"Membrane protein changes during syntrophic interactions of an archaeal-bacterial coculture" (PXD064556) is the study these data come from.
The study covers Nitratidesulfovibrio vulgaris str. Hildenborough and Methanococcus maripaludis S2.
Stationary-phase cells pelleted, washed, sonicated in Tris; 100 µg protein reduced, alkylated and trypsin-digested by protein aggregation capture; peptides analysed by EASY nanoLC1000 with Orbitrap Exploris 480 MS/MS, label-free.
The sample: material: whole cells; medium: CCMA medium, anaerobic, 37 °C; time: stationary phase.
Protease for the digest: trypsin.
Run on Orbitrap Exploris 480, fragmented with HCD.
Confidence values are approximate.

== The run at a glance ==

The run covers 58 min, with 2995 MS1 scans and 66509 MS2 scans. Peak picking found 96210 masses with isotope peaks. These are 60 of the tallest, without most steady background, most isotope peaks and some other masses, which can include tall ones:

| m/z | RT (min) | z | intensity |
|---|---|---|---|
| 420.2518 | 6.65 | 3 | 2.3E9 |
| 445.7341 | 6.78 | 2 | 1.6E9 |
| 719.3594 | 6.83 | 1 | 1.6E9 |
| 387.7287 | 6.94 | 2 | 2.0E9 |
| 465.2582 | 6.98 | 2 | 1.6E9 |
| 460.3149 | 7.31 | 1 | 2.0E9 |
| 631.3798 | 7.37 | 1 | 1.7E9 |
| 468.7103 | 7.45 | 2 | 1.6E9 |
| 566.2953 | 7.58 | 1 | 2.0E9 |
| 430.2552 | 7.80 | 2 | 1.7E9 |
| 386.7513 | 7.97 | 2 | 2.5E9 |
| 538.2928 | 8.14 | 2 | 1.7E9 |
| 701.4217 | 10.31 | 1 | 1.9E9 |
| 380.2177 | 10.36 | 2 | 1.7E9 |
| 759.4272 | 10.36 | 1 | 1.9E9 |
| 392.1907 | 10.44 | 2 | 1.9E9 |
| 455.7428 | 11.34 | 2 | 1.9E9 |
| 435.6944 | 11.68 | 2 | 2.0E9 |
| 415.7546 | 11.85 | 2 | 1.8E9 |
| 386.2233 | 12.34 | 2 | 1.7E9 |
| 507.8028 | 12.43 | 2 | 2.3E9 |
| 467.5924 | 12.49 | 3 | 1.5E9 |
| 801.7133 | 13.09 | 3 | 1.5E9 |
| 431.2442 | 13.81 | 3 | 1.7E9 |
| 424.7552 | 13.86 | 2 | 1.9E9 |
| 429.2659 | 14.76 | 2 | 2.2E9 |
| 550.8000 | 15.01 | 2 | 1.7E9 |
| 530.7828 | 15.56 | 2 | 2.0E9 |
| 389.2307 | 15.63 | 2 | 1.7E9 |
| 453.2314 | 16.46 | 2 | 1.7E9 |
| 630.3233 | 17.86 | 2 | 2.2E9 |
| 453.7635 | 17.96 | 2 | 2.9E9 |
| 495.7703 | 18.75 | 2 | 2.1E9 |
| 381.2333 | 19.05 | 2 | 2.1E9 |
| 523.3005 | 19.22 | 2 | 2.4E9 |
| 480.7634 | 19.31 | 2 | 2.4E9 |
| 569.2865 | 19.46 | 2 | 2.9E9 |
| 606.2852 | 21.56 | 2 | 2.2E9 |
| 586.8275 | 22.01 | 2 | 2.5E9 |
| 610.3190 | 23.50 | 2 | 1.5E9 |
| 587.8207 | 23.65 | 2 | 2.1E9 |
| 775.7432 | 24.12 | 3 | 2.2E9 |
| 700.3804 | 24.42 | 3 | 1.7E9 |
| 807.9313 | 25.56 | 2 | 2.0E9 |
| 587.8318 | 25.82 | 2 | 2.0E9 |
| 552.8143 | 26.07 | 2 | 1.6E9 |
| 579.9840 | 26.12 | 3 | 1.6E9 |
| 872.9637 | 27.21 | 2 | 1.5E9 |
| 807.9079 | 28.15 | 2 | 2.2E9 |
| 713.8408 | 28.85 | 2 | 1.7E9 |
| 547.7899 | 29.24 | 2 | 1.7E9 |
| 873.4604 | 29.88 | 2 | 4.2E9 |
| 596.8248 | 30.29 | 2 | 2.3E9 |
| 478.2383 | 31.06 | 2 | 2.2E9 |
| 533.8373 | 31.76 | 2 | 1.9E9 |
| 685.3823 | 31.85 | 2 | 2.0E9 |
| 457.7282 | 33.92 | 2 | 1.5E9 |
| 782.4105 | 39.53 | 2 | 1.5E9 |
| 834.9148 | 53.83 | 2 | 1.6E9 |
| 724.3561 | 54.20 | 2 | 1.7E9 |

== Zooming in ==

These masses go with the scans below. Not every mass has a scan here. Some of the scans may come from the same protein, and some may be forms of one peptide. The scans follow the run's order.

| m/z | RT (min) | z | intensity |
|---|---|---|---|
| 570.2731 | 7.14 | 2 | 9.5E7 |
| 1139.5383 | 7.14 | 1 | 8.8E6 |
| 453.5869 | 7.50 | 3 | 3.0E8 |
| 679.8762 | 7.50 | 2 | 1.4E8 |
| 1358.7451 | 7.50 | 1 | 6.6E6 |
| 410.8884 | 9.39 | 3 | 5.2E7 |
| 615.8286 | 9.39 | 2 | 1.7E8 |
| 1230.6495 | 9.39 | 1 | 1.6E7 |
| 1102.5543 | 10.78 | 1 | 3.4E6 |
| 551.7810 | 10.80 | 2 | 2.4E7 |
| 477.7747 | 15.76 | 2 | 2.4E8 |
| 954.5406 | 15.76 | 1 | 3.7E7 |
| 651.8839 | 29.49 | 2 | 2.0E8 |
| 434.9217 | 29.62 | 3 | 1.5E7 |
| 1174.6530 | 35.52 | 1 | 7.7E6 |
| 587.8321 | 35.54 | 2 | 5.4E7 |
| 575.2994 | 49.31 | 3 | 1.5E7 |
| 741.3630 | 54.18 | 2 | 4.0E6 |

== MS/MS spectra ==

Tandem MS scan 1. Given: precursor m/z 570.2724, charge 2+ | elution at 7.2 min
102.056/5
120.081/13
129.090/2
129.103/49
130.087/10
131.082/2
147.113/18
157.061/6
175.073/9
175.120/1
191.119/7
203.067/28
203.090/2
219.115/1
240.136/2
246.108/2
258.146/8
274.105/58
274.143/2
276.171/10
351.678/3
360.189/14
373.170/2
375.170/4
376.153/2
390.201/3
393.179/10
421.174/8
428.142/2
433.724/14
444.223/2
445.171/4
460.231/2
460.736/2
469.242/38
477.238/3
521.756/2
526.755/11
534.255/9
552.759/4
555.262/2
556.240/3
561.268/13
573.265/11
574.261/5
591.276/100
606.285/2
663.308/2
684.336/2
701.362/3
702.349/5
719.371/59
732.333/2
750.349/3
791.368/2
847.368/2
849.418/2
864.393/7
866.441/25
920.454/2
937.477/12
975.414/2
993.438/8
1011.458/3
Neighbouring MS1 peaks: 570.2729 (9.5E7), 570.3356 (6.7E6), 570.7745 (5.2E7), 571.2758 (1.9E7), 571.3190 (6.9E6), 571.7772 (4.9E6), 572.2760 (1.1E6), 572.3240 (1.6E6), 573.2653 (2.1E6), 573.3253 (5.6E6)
Peptide call: SDAFKGGSNEK - near certain
Protein: Iron-sulfur cluster-binding protein (DVU_3033, Q726S3, Nitratidesulfovibrio vulgaris)
Assigned peaks: y1 (147.113); y3 (390.201); y4 (477.238); y5 (534.255); y6 (591.276); y7 (719.371); y7²⁺ (360.189); y8 (866.441); y8²⁺ (433.724); y9 (937.477); y9²⁺ (469.242); y10²⁺ (526.755); b2 (203.067); b3 (274.105); b4 (421.174); b6 (606.285); b7 (663.308); b8 (750.349); b9 (864.393); b10 (993.438); y1-H2O (129.103); y1-NH3 (130.087); y2-H2O (258.146); y3-NH3 (373.170); y6-H2O (573.265); y7-H2O (701.362); y7-NH3 (702.349); y7-NH3²⁺ (351.678); y8-NH3 (849.418); y9-NH3 (920.454); b8-H2O (732.333); b9-NH3 (847.368); b10-H2O (975.414); a2 (175.073); a3 (246.108); a4 (393.179); p-H2O²⁺ (561.268); internal AF-CO (191.119); internal AF (219.115); internal FK (276.171); E immonium (102.056); F immonium (120.081)

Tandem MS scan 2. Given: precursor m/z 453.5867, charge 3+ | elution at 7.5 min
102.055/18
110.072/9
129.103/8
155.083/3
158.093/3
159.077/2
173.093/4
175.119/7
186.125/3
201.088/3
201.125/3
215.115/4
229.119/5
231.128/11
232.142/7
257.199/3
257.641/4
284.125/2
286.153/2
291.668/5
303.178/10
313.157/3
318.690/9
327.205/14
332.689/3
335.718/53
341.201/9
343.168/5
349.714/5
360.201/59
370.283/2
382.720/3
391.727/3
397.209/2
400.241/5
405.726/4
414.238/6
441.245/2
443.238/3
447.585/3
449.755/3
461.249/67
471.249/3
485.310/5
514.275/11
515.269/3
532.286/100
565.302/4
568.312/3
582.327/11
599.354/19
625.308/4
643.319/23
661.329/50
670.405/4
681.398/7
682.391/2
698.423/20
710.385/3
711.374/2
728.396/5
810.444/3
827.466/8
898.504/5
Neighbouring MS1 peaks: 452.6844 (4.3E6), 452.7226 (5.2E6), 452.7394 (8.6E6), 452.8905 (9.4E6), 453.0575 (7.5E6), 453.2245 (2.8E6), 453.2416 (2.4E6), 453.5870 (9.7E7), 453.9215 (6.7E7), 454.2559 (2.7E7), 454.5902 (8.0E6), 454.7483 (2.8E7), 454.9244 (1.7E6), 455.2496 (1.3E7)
Peptide call: KKLDNVEATGAGR - near certain
Protein: Iron-sulfur cluster-binding protein (DVU_3033, Q726S3, Nitratidesulfovibrio vulgaris)
Assigned peaks: y1 (175.119); y2 (232.142); y3 (303.178); y4 (360.201); y5 (461.249); y5²⁺ (231.128); y6 (532.286); y7 (661.329); b2 (257.199); b2²⁺ (129.103); b3 (370.283); b4 (485.310); b5 (599.354); b6 (698.423); b6²⁺ (349.714); b7 (827.466); b7²⁺ (414.238); b8 (898.504); b8²⁺ (449.755); y1-NH3 (158.093); y2-NH3 (215.115); y3-NH3 (286.153); y5-H2O (443.238); y6-H2O (514.275); y6-H2O²⁺ (257.641); y7-H2O (643.319); b5-NH3 (582.327); b5-NH3²⁺ (291.668); b6-NH3 (681.398); b6-NH3²⁺ (341.201); b7-NH3 (810.444); b7-NH3²⁺ (405.726); b8-NH3²⁺ (441.245); p-H2O³⁺ (447.585); internal AT-H2O (155.083); internal TG (159.077); internal AT (173.093); internal EA (201.088); internal LD-CO (201.125); internal LD (229.119); E immonium (102.055)

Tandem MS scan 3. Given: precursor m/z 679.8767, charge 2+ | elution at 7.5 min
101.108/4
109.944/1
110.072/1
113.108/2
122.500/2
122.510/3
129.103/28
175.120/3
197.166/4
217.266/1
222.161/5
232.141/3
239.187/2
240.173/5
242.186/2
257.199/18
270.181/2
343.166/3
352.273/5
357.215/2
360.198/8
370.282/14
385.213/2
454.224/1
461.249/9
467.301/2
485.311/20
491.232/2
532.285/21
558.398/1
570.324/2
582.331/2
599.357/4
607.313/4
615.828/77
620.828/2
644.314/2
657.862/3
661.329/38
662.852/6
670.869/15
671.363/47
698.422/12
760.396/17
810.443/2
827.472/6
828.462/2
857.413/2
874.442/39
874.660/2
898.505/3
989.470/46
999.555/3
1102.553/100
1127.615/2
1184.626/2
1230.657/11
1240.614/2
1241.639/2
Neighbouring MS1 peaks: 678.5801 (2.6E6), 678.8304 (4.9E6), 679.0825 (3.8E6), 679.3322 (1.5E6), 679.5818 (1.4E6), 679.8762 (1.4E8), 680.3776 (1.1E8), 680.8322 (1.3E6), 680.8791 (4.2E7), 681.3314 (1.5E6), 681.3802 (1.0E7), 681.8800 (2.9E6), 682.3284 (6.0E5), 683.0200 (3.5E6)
Same neutral mass as scan 2, at another charge and at about the same time. The peaks in common include that scan's b7, b8, y1, y2, y4, y5, y6 and y7.
Peptide call: KKLDNVEATGAGR - near certain
Protein: Iron-sulfur cluster-binding protein (DVU_3033, Q726S3, Nitratidesulfovibrio vulgaris)
Assigned peaks: y1 (175.120); y2 (232.141); y4 (360.198); y5 (461.249); y6 (532.285); y7 (661.329); y8 (760.396); y9 (874.442); y10 (989.470); y11 (1102.553); y12 (1230.657); y12²⁺ (615.828); b2 (257.199); b3 (370.282); b4 (485.311); b5 (599.357); b6 (698.422); b7 (827.472); b8 (898.505); b9 (999.555); b11 (1127.615); b12 (1184.626); y9-NH3 (857.413); y12-NH3²⁺ (607.313); b2-H2O (239.187); b2-NH3 (240.173); b3-H2O (352.273); b4-H2O (467.301); b5-NH3 (582.331); b7-NH3 (810.443); a1 (101.108); p-H2O²⁺ (670.869); p-NH3²⁺ (671.363); internal KL (242.186); internal KLD (357.215)

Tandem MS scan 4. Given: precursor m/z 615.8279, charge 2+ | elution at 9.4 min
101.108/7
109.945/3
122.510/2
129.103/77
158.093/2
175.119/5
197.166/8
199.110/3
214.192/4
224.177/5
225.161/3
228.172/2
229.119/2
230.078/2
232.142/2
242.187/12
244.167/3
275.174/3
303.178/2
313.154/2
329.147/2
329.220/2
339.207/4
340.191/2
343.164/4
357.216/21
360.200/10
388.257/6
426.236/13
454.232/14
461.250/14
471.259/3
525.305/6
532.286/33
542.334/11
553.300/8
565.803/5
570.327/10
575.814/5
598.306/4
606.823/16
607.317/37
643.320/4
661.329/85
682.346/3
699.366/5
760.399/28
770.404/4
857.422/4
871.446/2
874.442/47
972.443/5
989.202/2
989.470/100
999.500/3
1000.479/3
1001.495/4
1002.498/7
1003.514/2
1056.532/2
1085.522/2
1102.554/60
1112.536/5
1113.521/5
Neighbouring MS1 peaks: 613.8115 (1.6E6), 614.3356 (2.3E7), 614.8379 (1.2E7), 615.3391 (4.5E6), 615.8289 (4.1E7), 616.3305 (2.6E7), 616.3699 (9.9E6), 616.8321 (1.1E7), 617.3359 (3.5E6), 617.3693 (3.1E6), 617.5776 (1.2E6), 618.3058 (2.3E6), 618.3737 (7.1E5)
Relative to scan 2, the neutral mass is about 128.10 Da lighter. The peaks in common include scan 2's y1, y2, y3, y4, y5, y6 and y7. Moved by the same mass: scan 2's b3 to 242.187 (b2 here), b4 to 357.216 (b3 here), b5 to 471.259 (b4 here), b6 to 570.327 (b5 here), b7 to 699.366 (b6 here).
Peptide call: KLDNVEATGAGR - near certain
Protein: Iron-sulfur cluster-binding protein (DVU_3033, Q726S3, Nitratidesulfovibrio vulgaris)
Assigned peaks: y1 (175.119); y2 (232.142); y3 (303.178); y4 (360.200); y5 (461.250); y6 (532.286); y7 (661.329); y8 (760.399); y9 (874.442); y10 (989.470); y11 (1102.554); b2 (242.187); b3 (357.216); b4 (471.259); b5 (570.327); b6 (699.366); b7 (770.404); b8 (871.446); b10 (999.500); b11 (1056.532); y1-NH3 (158.093); y7-H2O (643.320); y9-NH3 (857.422); y10-NH3 (972.443); y11-NH3 (1085.522); b2-H2O (224.177); b2-NH3 (225.161); b3-H2O (339.207); b3-NH3 (340.191); b4-NH3 (454.232); b5-NH3 (553.300); b6-NH3 (682.346); a1 (101.108); a2 (214.192); a3 (329.220); a5 (542.334); p-H2O²⁺ (606.823); p-NH3²⁺ (607.317); internal LD (229.119); internal DN (230.078); internal DNV (329.147); internal LDN (343.164)

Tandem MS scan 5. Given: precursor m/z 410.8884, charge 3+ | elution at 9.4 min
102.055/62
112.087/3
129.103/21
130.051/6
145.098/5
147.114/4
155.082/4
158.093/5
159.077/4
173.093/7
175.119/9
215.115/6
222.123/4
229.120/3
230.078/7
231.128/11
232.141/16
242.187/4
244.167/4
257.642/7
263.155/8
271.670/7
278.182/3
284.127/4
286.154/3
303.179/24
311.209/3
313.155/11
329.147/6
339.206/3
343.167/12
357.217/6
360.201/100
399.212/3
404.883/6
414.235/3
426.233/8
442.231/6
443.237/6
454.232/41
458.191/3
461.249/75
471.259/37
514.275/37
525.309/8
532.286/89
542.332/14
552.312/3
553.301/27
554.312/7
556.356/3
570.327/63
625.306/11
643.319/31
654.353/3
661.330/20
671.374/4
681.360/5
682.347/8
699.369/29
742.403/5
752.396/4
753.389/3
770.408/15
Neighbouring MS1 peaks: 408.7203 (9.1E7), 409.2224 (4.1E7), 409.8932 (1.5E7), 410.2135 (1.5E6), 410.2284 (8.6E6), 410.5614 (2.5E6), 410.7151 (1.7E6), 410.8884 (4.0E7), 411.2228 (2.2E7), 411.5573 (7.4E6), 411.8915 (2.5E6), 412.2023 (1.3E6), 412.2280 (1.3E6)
Same neutral mass as scan 4, in a different charge state and at about the same time. Shared peaks include scan 4's b7, y1, y2, y3, y4, y5, y6 and y7.
Peptide call: KLDNVEATGAGR - near certain
Protein: Iron-sulfur cluster-binding protein (DVU_3033, Q726S3, Nitratidesulfovibrio vulgaris)
Assigned peaks: y1 (175.119); y2 (232.141); y3 (303.179); y4 (360.201); y5 (461.249); y5²⁺ (231.128); y6 (532.286); y7 (661.330); b2 (242.187); b3 (357.217); b4 (471.259); b5 (570.327); b6 (699.369); b7 (770.408); y1-NH3 (158.093); y2-NH3 (215.115); y3-NH3 (286.154); y5-H2O (443.237); y5-H2O²⁺ (222.123); y6-H2O (514.275); y6-H2O²⁺ (257.642); y7-H2O (643.319); b3-H2O (339.206); b4-NH3 (454.232); b5-H2O (552.312); b5-NH3 (553.301); b6-H2O (681.360); b6-NH3 (682.347); b7-H2O (752.396); a5 (542.332); a6 (671.374); p-H2O³⁺ (404.883); internal AT-CO (145.098); internal AT-H2O (155.082); internal TG (159.077); internal AT (173.093); internal LD (229.120); internal DN (230.078); internal DNV (329.147); internal LDNV (442.231); internal DNVE (458.191); E immonium (102.055); R-NH3 immonium (112.087)

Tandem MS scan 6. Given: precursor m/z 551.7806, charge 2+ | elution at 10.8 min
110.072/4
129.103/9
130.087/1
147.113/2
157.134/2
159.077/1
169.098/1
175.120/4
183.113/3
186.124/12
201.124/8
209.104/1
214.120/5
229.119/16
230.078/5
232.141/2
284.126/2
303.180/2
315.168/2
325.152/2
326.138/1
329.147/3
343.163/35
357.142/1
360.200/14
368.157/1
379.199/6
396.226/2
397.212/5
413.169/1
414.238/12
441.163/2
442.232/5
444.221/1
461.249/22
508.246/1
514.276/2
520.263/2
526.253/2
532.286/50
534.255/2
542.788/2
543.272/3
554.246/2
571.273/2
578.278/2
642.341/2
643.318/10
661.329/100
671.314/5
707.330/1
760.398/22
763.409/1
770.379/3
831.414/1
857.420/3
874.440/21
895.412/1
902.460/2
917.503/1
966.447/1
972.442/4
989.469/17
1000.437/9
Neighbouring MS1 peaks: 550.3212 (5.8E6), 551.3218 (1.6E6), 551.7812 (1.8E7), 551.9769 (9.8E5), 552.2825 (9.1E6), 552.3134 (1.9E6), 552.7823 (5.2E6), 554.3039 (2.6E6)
Relative to scan 4, this peptide measures about 128.09 Da lighter. Shared peaks include that scan's y3, y4, y5, y6, y7, y8, y9 and y10. Shifted by that mass: that scan's b3 to 229.119 (b2 here), b4 to 343.163 (b3 here), b5 to 442.232 (b4 here), b6 to 571.273 (b5 here).
Peptide call: LDNVEATGAGR - near certain
Protein: Iron-sulfur cluster-binding protein (DVU_3033, Q726S3, Nitratidesulfovibrio vulgaris)
Assigned peaks: y1 (175.120); y2 (232.141); y3 (303.180); y4 (360.200); y5 (461.249); y6 (532.286); y7 (661.329); y8 (760.398); y9 (874.440); y10 (989.469); b2 (229.119); b3 (343.163); b4 (442.232); b5 (571.273); y5-NH3 (444.221); y6-H2O (514.276); y7-H2O (643.318); y9-NH3 (857.420); y10-NH3 (972.442); b3-H2O (325.152); b3-NH3 (326.138); b5-NH3 (554.246); a2 (201.124); a3 (315.168); a4 (414.238); p-NH3²⁺ (543.272); internal TG (159.077); internal NV-CO (186.124); internal NV (214.120); internal DN (230.078); internal DNV (329.147)

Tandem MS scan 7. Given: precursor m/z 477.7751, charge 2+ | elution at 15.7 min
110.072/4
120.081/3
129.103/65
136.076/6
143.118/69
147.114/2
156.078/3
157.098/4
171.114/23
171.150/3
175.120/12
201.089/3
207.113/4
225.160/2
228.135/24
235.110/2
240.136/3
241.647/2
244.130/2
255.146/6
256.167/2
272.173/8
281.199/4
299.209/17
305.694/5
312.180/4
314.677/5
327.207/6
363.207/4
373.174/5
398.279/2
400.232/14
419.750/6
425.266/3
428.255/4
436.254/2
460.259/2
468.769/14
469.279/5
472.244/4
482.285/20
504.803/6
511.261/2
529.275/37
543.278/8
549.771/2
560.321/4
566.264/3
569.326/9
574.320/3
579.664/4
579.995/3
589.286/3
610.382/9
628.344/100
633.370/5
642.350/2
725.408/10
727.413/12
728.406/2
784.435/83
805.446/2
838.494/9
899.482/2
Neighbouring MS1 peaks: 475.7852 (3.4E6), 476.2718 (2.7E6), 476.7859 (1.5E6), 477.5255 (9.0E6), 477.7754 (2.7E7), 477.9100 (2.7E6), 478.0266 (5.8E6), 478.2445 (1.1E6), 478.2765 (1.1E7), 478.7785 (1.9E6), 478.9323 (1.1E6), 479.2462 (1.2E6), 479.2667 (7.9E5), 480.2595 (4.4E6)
Peptide call: GLGVVEQPR - near certain
Protein: Iron-sulfur cluster-binding protein (DVU_3033, Q726S3, Nitratidesulfovibrio vulgaris)
Assigned peaks: y1 (175.120); y2 (272.173); y3 (400.232); y4 (529.275); y5 (628.344); y5²⁺ (314.677); y6 (727.413); y7 (784.435); b2 (171.114); b3 (228.135); b4 (327.207); y2-NH3 (255.146); y4-H2O (511.261); a2 (143.118); p-H2O²⁺ (468.769); internal GV-CO (129.103); internal GV (157.098); internal GVV (256.167)
Probable co-eluting peptide: AVKEDVKEAVLDKGLHR [z=4] - b3 (299.209); y2 (312.180); y3 (425.266); b4 (428.255); y4 (482.285); b5 (543.278); y5 (610.382); b6 (642.350); y6 (725.408); y7 (838.494); b8 (899.482)

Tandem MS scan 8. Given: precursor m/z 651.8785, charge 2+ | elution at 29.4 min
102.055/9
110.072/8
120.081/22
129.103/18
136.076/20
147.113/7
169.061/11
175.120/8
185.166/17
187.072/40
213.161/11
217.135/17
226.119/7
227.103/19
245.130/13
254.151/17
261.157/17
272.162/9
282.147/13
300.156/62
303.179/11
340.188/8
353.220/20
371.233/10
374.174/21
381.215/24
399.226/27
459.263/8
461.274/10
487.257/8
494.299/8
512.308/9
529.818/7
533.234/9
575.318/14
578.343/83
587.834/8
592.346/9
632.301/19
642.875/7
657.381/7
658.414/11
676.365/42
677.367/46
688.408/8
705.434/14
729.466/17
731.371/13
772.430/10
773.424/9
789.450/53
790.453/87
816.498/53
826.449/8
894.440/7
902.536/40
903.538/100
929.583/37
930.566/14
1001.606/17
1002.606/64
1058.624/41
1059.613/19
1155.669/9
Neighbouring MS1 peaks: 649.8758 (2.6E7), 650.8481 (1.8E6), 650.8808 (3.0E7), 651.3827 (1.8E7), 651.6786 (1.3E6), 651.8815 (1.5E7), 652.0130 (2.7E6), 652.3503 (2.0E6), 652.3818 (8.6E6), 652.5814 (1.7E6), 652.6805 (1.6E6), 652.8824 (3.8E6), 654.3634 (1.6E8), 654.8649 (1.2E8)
Peptide call: FPELSAELLRK - near certain
Protein: Iron-sulfur cluster-binding protein (DVU_3033, Q726S3, Nitratidesulfovibrio vulgaris)
Assigned peaks: y1 (147.113); y6 (729.466); y7 (816.498); y8 (929.583); y9 (1058.624); y9²⁺ (529.818); y10 (1155.669); y10²⁺ (578.343); b2 (245.130); b3 (374.174); b4 (487.257); y1-H2O (129.103); a2 (217.135); a4 (459.263); p-H2O²⁺ (642.875); internal LSA-H2O (254.151); internal LSA (272.162); internal PEL (340.188); E immonium (102.055); F immonium (120.081)
Probable co-eluting peptide: EVIHILPQEYVVDDQR [z=3] - y1 (175.120); y2 (303.179); y4 (533.234); b5 (592.346); y5 (632.301); b6 (705.434); y6 (731.371); y7 (894.440)

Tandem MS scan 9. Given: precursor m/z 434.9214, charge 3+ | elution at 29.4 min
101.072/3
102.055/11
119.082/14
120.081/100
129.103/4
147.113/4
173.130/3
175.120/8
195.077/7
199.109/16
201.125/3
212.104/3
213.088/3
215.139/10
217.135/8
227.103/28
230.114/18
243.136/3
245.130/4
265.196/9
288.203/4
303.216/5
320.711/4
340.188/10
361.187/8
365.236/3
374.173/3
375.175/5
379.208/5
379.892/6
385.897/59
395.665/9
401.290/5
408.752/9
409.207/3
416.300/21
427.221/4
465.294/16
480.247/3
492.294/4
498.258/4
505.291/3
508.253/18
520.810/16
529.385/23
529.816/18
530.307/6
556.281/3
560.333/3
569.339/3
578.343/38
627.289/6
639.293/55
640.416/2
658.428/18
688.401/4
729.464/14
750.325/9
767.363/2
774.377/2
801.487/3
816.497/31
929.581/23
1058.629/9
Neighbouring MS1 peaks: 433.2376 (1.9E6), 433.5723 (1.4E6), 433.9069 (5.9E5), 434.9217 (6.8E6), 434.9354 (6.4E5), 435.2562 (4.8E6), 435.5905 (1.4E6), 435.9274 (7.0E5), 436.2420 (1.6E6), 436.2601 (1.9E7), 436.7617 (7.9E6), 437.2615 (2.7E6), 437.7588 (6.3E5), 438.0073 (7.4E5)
Same neutral mass as scan 8, at another charge and at about the same time. Shared peaks include that scan's b3, y1, y6, y7, y8, y9, y9²⁺ and y10²⁺.
Peptide call: FPELSAELLRK - near certain
Protein: Iron-sulfur cluster-binding protein (DVU_3033, Q726S3, Nitratidesulfovibrio vulgaris)
Assigned peaks: y1 (147.113); y2 (303.216); y3 (416.300); y4 (529.385); y4²⁺ (265.196); y5 (658.428); y6 (729.464); y6²⁺ (365.236); y7 (816.497); y7²⁺ (408.752); y8 (929.581); y8²⁺ (465.294); y9 (1058.629); y9²⁺ (529.816); y10²⁺ (578.343); y10³⁺ (385.897); b2 (245.130); b3 (374.173); b7 (774.377); y1-H2O (129.103); y5-H2O (640.416); y5-H2O²⁺ (320.711); y9-H2O²⁺ (520.810); y10-H2O²⁺ (569.339); b5-H2O (556.281); a2 (217.135); internal LS-CO (173.130); internal PE-CO (199.109); internal LS (201.125); internal EL-CO (215.139); internal PE (227.103); internal EL (243.136); internal PEL (340.188); internal PELS (427.221); internal PELSA (498.258); E immonium (102.055); F immonium (120.081)

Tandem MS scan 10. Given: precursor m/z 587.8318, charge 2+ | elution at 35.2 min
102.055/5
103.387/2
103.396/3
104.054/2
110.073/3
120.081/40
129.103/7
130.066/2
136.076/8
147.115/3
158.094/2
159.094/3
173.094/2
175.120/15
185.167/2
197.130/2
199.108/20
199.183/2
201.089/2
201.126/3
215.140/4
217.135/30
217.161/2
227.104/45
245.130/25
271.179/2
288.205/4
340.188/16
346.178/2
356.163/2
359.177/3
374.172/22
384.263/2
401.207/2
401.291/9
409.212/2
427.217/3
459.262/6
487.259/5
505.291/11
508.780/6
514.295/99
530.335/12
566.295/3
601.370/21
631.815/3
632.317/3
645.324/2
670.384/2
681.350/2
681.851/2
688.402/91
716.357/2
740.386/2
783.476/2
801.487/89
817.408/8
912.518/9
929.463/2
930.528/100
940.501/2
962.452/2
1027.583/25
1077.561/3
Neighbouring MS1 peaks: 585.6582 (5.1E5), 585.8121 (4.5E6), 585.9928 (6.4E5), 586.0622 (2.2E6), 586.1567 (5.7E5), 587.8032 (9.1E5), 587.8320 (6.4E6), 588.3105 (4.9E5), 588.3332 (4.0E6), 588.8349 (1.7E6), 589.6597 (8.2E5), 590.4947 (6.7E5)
Relative to scan 9, the neutral mass is about 128.09 Da lighter. Recurring here: scan 9's b2 and b3. Moved by the same mass: scan 9's y2 to 175.120 (y1 here), y3 to 288.205 (y2 here), y4 to 401.291 (y3 here), y5 to 530.335 (y4 here), y6 to 601.370 (y5 here).
Peptide call: FPELSAELLR - near certain
Protein: Iron-sulfur cluster-binding protein (DVU_3033, Q726S3, Nitratidesulfovibrio vulgaris)
Assigned peaks: y1 (175.120); y2 (288.205); y3 (401.291); y4 (530.335); y5 (601.370); y6 (688.402); y7 (801.487); y8 (930.528); y9 (1027.583); y9²⁺ (514.295); b2 (245.130); b3 (374.172); b4 (487.259); b6 (645.324); y1-NH3 (158.094); y2-NH3 (271.179); y3-NH3 (384.263); y7-H2O (783.476); y8-H2O (912.518); y9-H2O²⁺ (505.291); b3-H2O (356.163); a2 (217.135); a3 (346.178); a4 (459.262); internal AE-CO (173.094); internal PE-CO (199.108); internal AE (201.089); internal LS (201.126); internal PE (227.104); internal PEL (340.188); internal ELSA (401.207); E immonium (102.055); F immonium (120.081)

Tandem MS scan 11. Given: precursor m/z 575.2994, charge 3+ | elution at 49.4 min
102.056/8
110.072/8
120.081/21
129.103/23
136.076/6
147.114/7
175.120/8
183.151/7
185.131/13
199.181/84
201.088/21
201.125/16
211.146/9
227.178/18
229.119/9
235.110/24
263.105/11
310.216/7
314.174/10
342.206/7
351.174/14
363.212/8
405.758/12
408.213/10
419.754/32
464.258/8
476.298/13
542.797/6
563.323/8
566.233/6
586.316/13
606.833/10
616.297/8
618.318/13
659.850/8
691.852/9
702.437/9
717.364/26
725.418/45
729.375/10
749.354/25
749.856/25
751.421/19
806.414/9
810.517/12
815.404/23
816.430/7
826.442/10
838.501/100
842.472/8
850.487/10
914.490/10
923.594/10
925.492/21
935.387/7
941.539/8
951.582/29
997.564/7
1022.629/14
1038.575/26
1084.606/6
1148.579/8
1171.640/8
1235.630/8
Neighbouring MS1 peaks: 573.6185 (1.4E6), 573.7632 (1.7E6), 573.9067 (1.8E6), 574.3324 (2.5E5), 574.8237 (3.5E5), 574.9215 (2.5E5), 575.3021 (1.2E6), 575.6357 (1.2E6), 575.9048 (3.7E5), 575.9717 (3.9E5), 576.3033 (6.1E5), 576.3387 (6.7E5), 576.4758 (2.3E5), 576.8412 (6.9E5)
Peptide call: IIDFSSFVHDVLGM[Oxidation]K - near certain
Protein: Iron-sulfur cluster-binding protein (DVU_3033, Q726S3, Nitratidesulfovibrio vulgaris)
Assigned peaks: y1 (147.114); y3 (351.174); y4 (464.258); y5 (563.323); y7 (815.404); y7²⁺ (408.213); y8 (914.490); y10 (1148.579); y11 (1235.630); y11²⁺ (618.318); y12²⁺ (691.852); y13²⁺ (749.354); b2 (227.178); b3 (342.206); y1-H2O (129.103); y7-CH4SO (751.421); y8-CH4SO (850.487); y9-CH4SO (997.564); y11-CH4SO²⁺ (586.316); y12-CH4SO²⁺ (659.850); y13-CH4SO²⁺ (717.364); a2 (199.181); H immonium (110.072); F immonium (120.081); y13²⁺ M+1 (749.856)

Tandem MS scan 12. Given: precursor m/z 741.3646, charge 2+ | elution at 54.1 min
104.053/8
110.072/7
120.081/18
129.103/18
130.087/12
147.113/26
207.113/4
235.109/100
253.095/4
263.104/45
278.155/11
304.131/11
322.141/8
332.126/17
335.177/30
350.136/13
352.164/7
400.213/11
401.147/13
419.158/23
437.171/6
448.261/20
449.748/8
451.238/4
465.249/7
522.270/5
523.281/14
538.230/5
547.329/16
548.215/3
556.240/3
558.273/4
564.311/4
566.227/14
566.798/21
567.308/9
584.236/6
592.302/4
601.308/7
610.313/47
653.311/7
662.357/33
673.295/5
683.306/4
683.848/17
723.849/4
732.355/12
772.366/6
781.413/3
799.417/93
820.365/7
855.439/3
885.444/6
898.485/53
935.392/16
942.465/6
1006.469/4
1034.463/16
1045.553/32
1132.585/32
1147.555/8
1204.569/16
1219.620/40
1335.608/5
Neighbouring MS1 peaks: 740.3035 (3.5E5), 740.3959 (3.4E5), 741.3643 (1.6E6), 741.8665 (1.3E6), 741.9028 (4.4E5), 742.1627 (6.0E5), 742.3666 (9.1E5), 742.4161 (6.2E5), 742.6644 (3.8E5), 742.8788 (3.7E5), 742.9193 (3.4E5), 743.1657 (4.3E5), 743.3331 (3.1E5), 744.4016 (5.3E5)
Peptide call: DFSSFVHDVLGMK - near certain
Protein: Iron-sulfur cluster-binding protein (DVU_3033, Q726S3, Nitratidesulfovibrio vulgaris)
Assigned peaks: y1 (147.113); y2 (278.155); y3 (335.177); y4 (448.261); y5 (547.329); y6 (662.357); y7 (799.417); y7²⁺ (400.213); y8 (898.485); y8²⁺ (449.748); y9 (1045.553); y9²⁺ (523.281); y10 (1132.585); y10²⁺ (566.798); y11 (1219.620); y11²⁺ (610.313); y12²⁺ (683.848); b2 (263.104); b3 (350.136); b4 (437.171); b5 (584.236); b6 (683.306); b7 (820.365); b8 (935.392); b9 (1034.463); b10 (1147.555); b11 (1204.569); b12 (1335.608); y1-H2O (129.103); y1-NH3 (130.087); y7-H2O (781.413); y11-H2O²⁺ (601.308); b3-H2O (332.126); b4-H2O (419.158); b5-H2O (566.227); a2 (235.109); a3 (322.141); a5 (556.240); a9 (1006.469); p-H2O²⁺ (732.355); internal HD (253.095); internal VHD (352.164); internal HDVL (465.249); M immonium (104.053); H immonium (110.072); F immonium (120.081)

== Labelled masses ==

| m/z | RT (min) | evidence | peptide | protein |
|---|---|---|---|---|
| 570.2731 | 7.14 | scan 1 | SDAFKGGSNEK | Iron-sulfur cluster-binding protein (Q726S3) |
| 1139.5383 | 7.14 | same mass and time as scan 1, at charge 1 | SDAFKGGSNEK | Iron-sulfur cluster-binding protein (Q726S3) |
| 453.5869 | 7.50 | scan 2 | KKLDNVEATGAGR | Iron-sulfur cluster-binding protein (Q726S3) |
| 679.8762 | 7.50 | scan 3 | KKLDNVEATGAGR | Iron-sulfur cluster-binding protein (Q726S3) |
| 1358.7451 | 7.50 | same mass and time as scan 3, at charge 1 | KKLDNVEATGAGR | Iron-sulfur cluster-binding protein (Q726S3) |
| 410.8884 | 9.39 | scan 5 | KLDNVEATGAGR | Iron-sulfur cluster-binding protein (Q726S3) |
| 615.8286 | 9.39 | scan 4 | KLDNVEATGAGR | Iron-sulfur cluster-binding protein (Q726S3) |
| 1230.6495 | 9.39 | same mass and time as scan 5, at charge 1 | KLDNVEATGAGR | Iron-sulfur cluster-binding protein (Q726S3) |
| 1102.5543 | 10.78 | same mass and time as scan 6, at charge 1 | LDNVEATGAGR | Iron-sulfur cluster-binding protein (Q726S3) |
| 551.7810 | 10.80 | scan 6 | LDNVEATGAGR | Iron-sulfur cluster-binding protein (Q726S3) |
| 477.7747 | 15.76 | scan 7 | GLGVVEQPR | Iron-sulfur cluster-binding protein (Q726S3) |
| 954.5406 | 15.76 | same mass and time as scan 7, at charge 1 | GLGVVEQPR | Iron-sulfur cluster-binding protein (Q726S3) |
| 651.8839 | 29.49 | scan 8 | FPELSAELLRK | Iron-sulfur cluster-binding protein (Q726S3) |
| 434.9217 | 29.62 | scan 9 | FPELSAELLRK | Iron-sulfur cluster-binding protein (Q726S3) |
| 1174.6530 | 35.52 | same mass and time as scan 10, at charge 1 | FPELSAELLR | Iron-sulfur cluster-binding protein (Q726S3) |
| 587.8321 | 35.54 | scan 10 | FPELSAELLR | Iron-sulfur cluster-binding protein (Q726S3) |
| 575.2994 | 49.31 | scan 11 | IIDFSSFVHDVLGM[Oxidation]K | Iron-sulfur cluster-binding protein (Q726S3) |
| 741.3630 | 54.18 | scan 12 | DFSSFVHDVLGMK | Iron-sulfur cluster-binding protein (Q726S3) |

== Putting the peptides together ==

- Scans 1, 2, 3, 4, 5, 6, 7, 8, 9, 10, 11 and 12: 9 peptides of Iron-sulfur cluster-binding protein (DVU_3033, Q726S3, Nitratidesulfovibrio vulgaris). These scans cover residues 583-608, 620-628 and 658-680 of its 717 residues.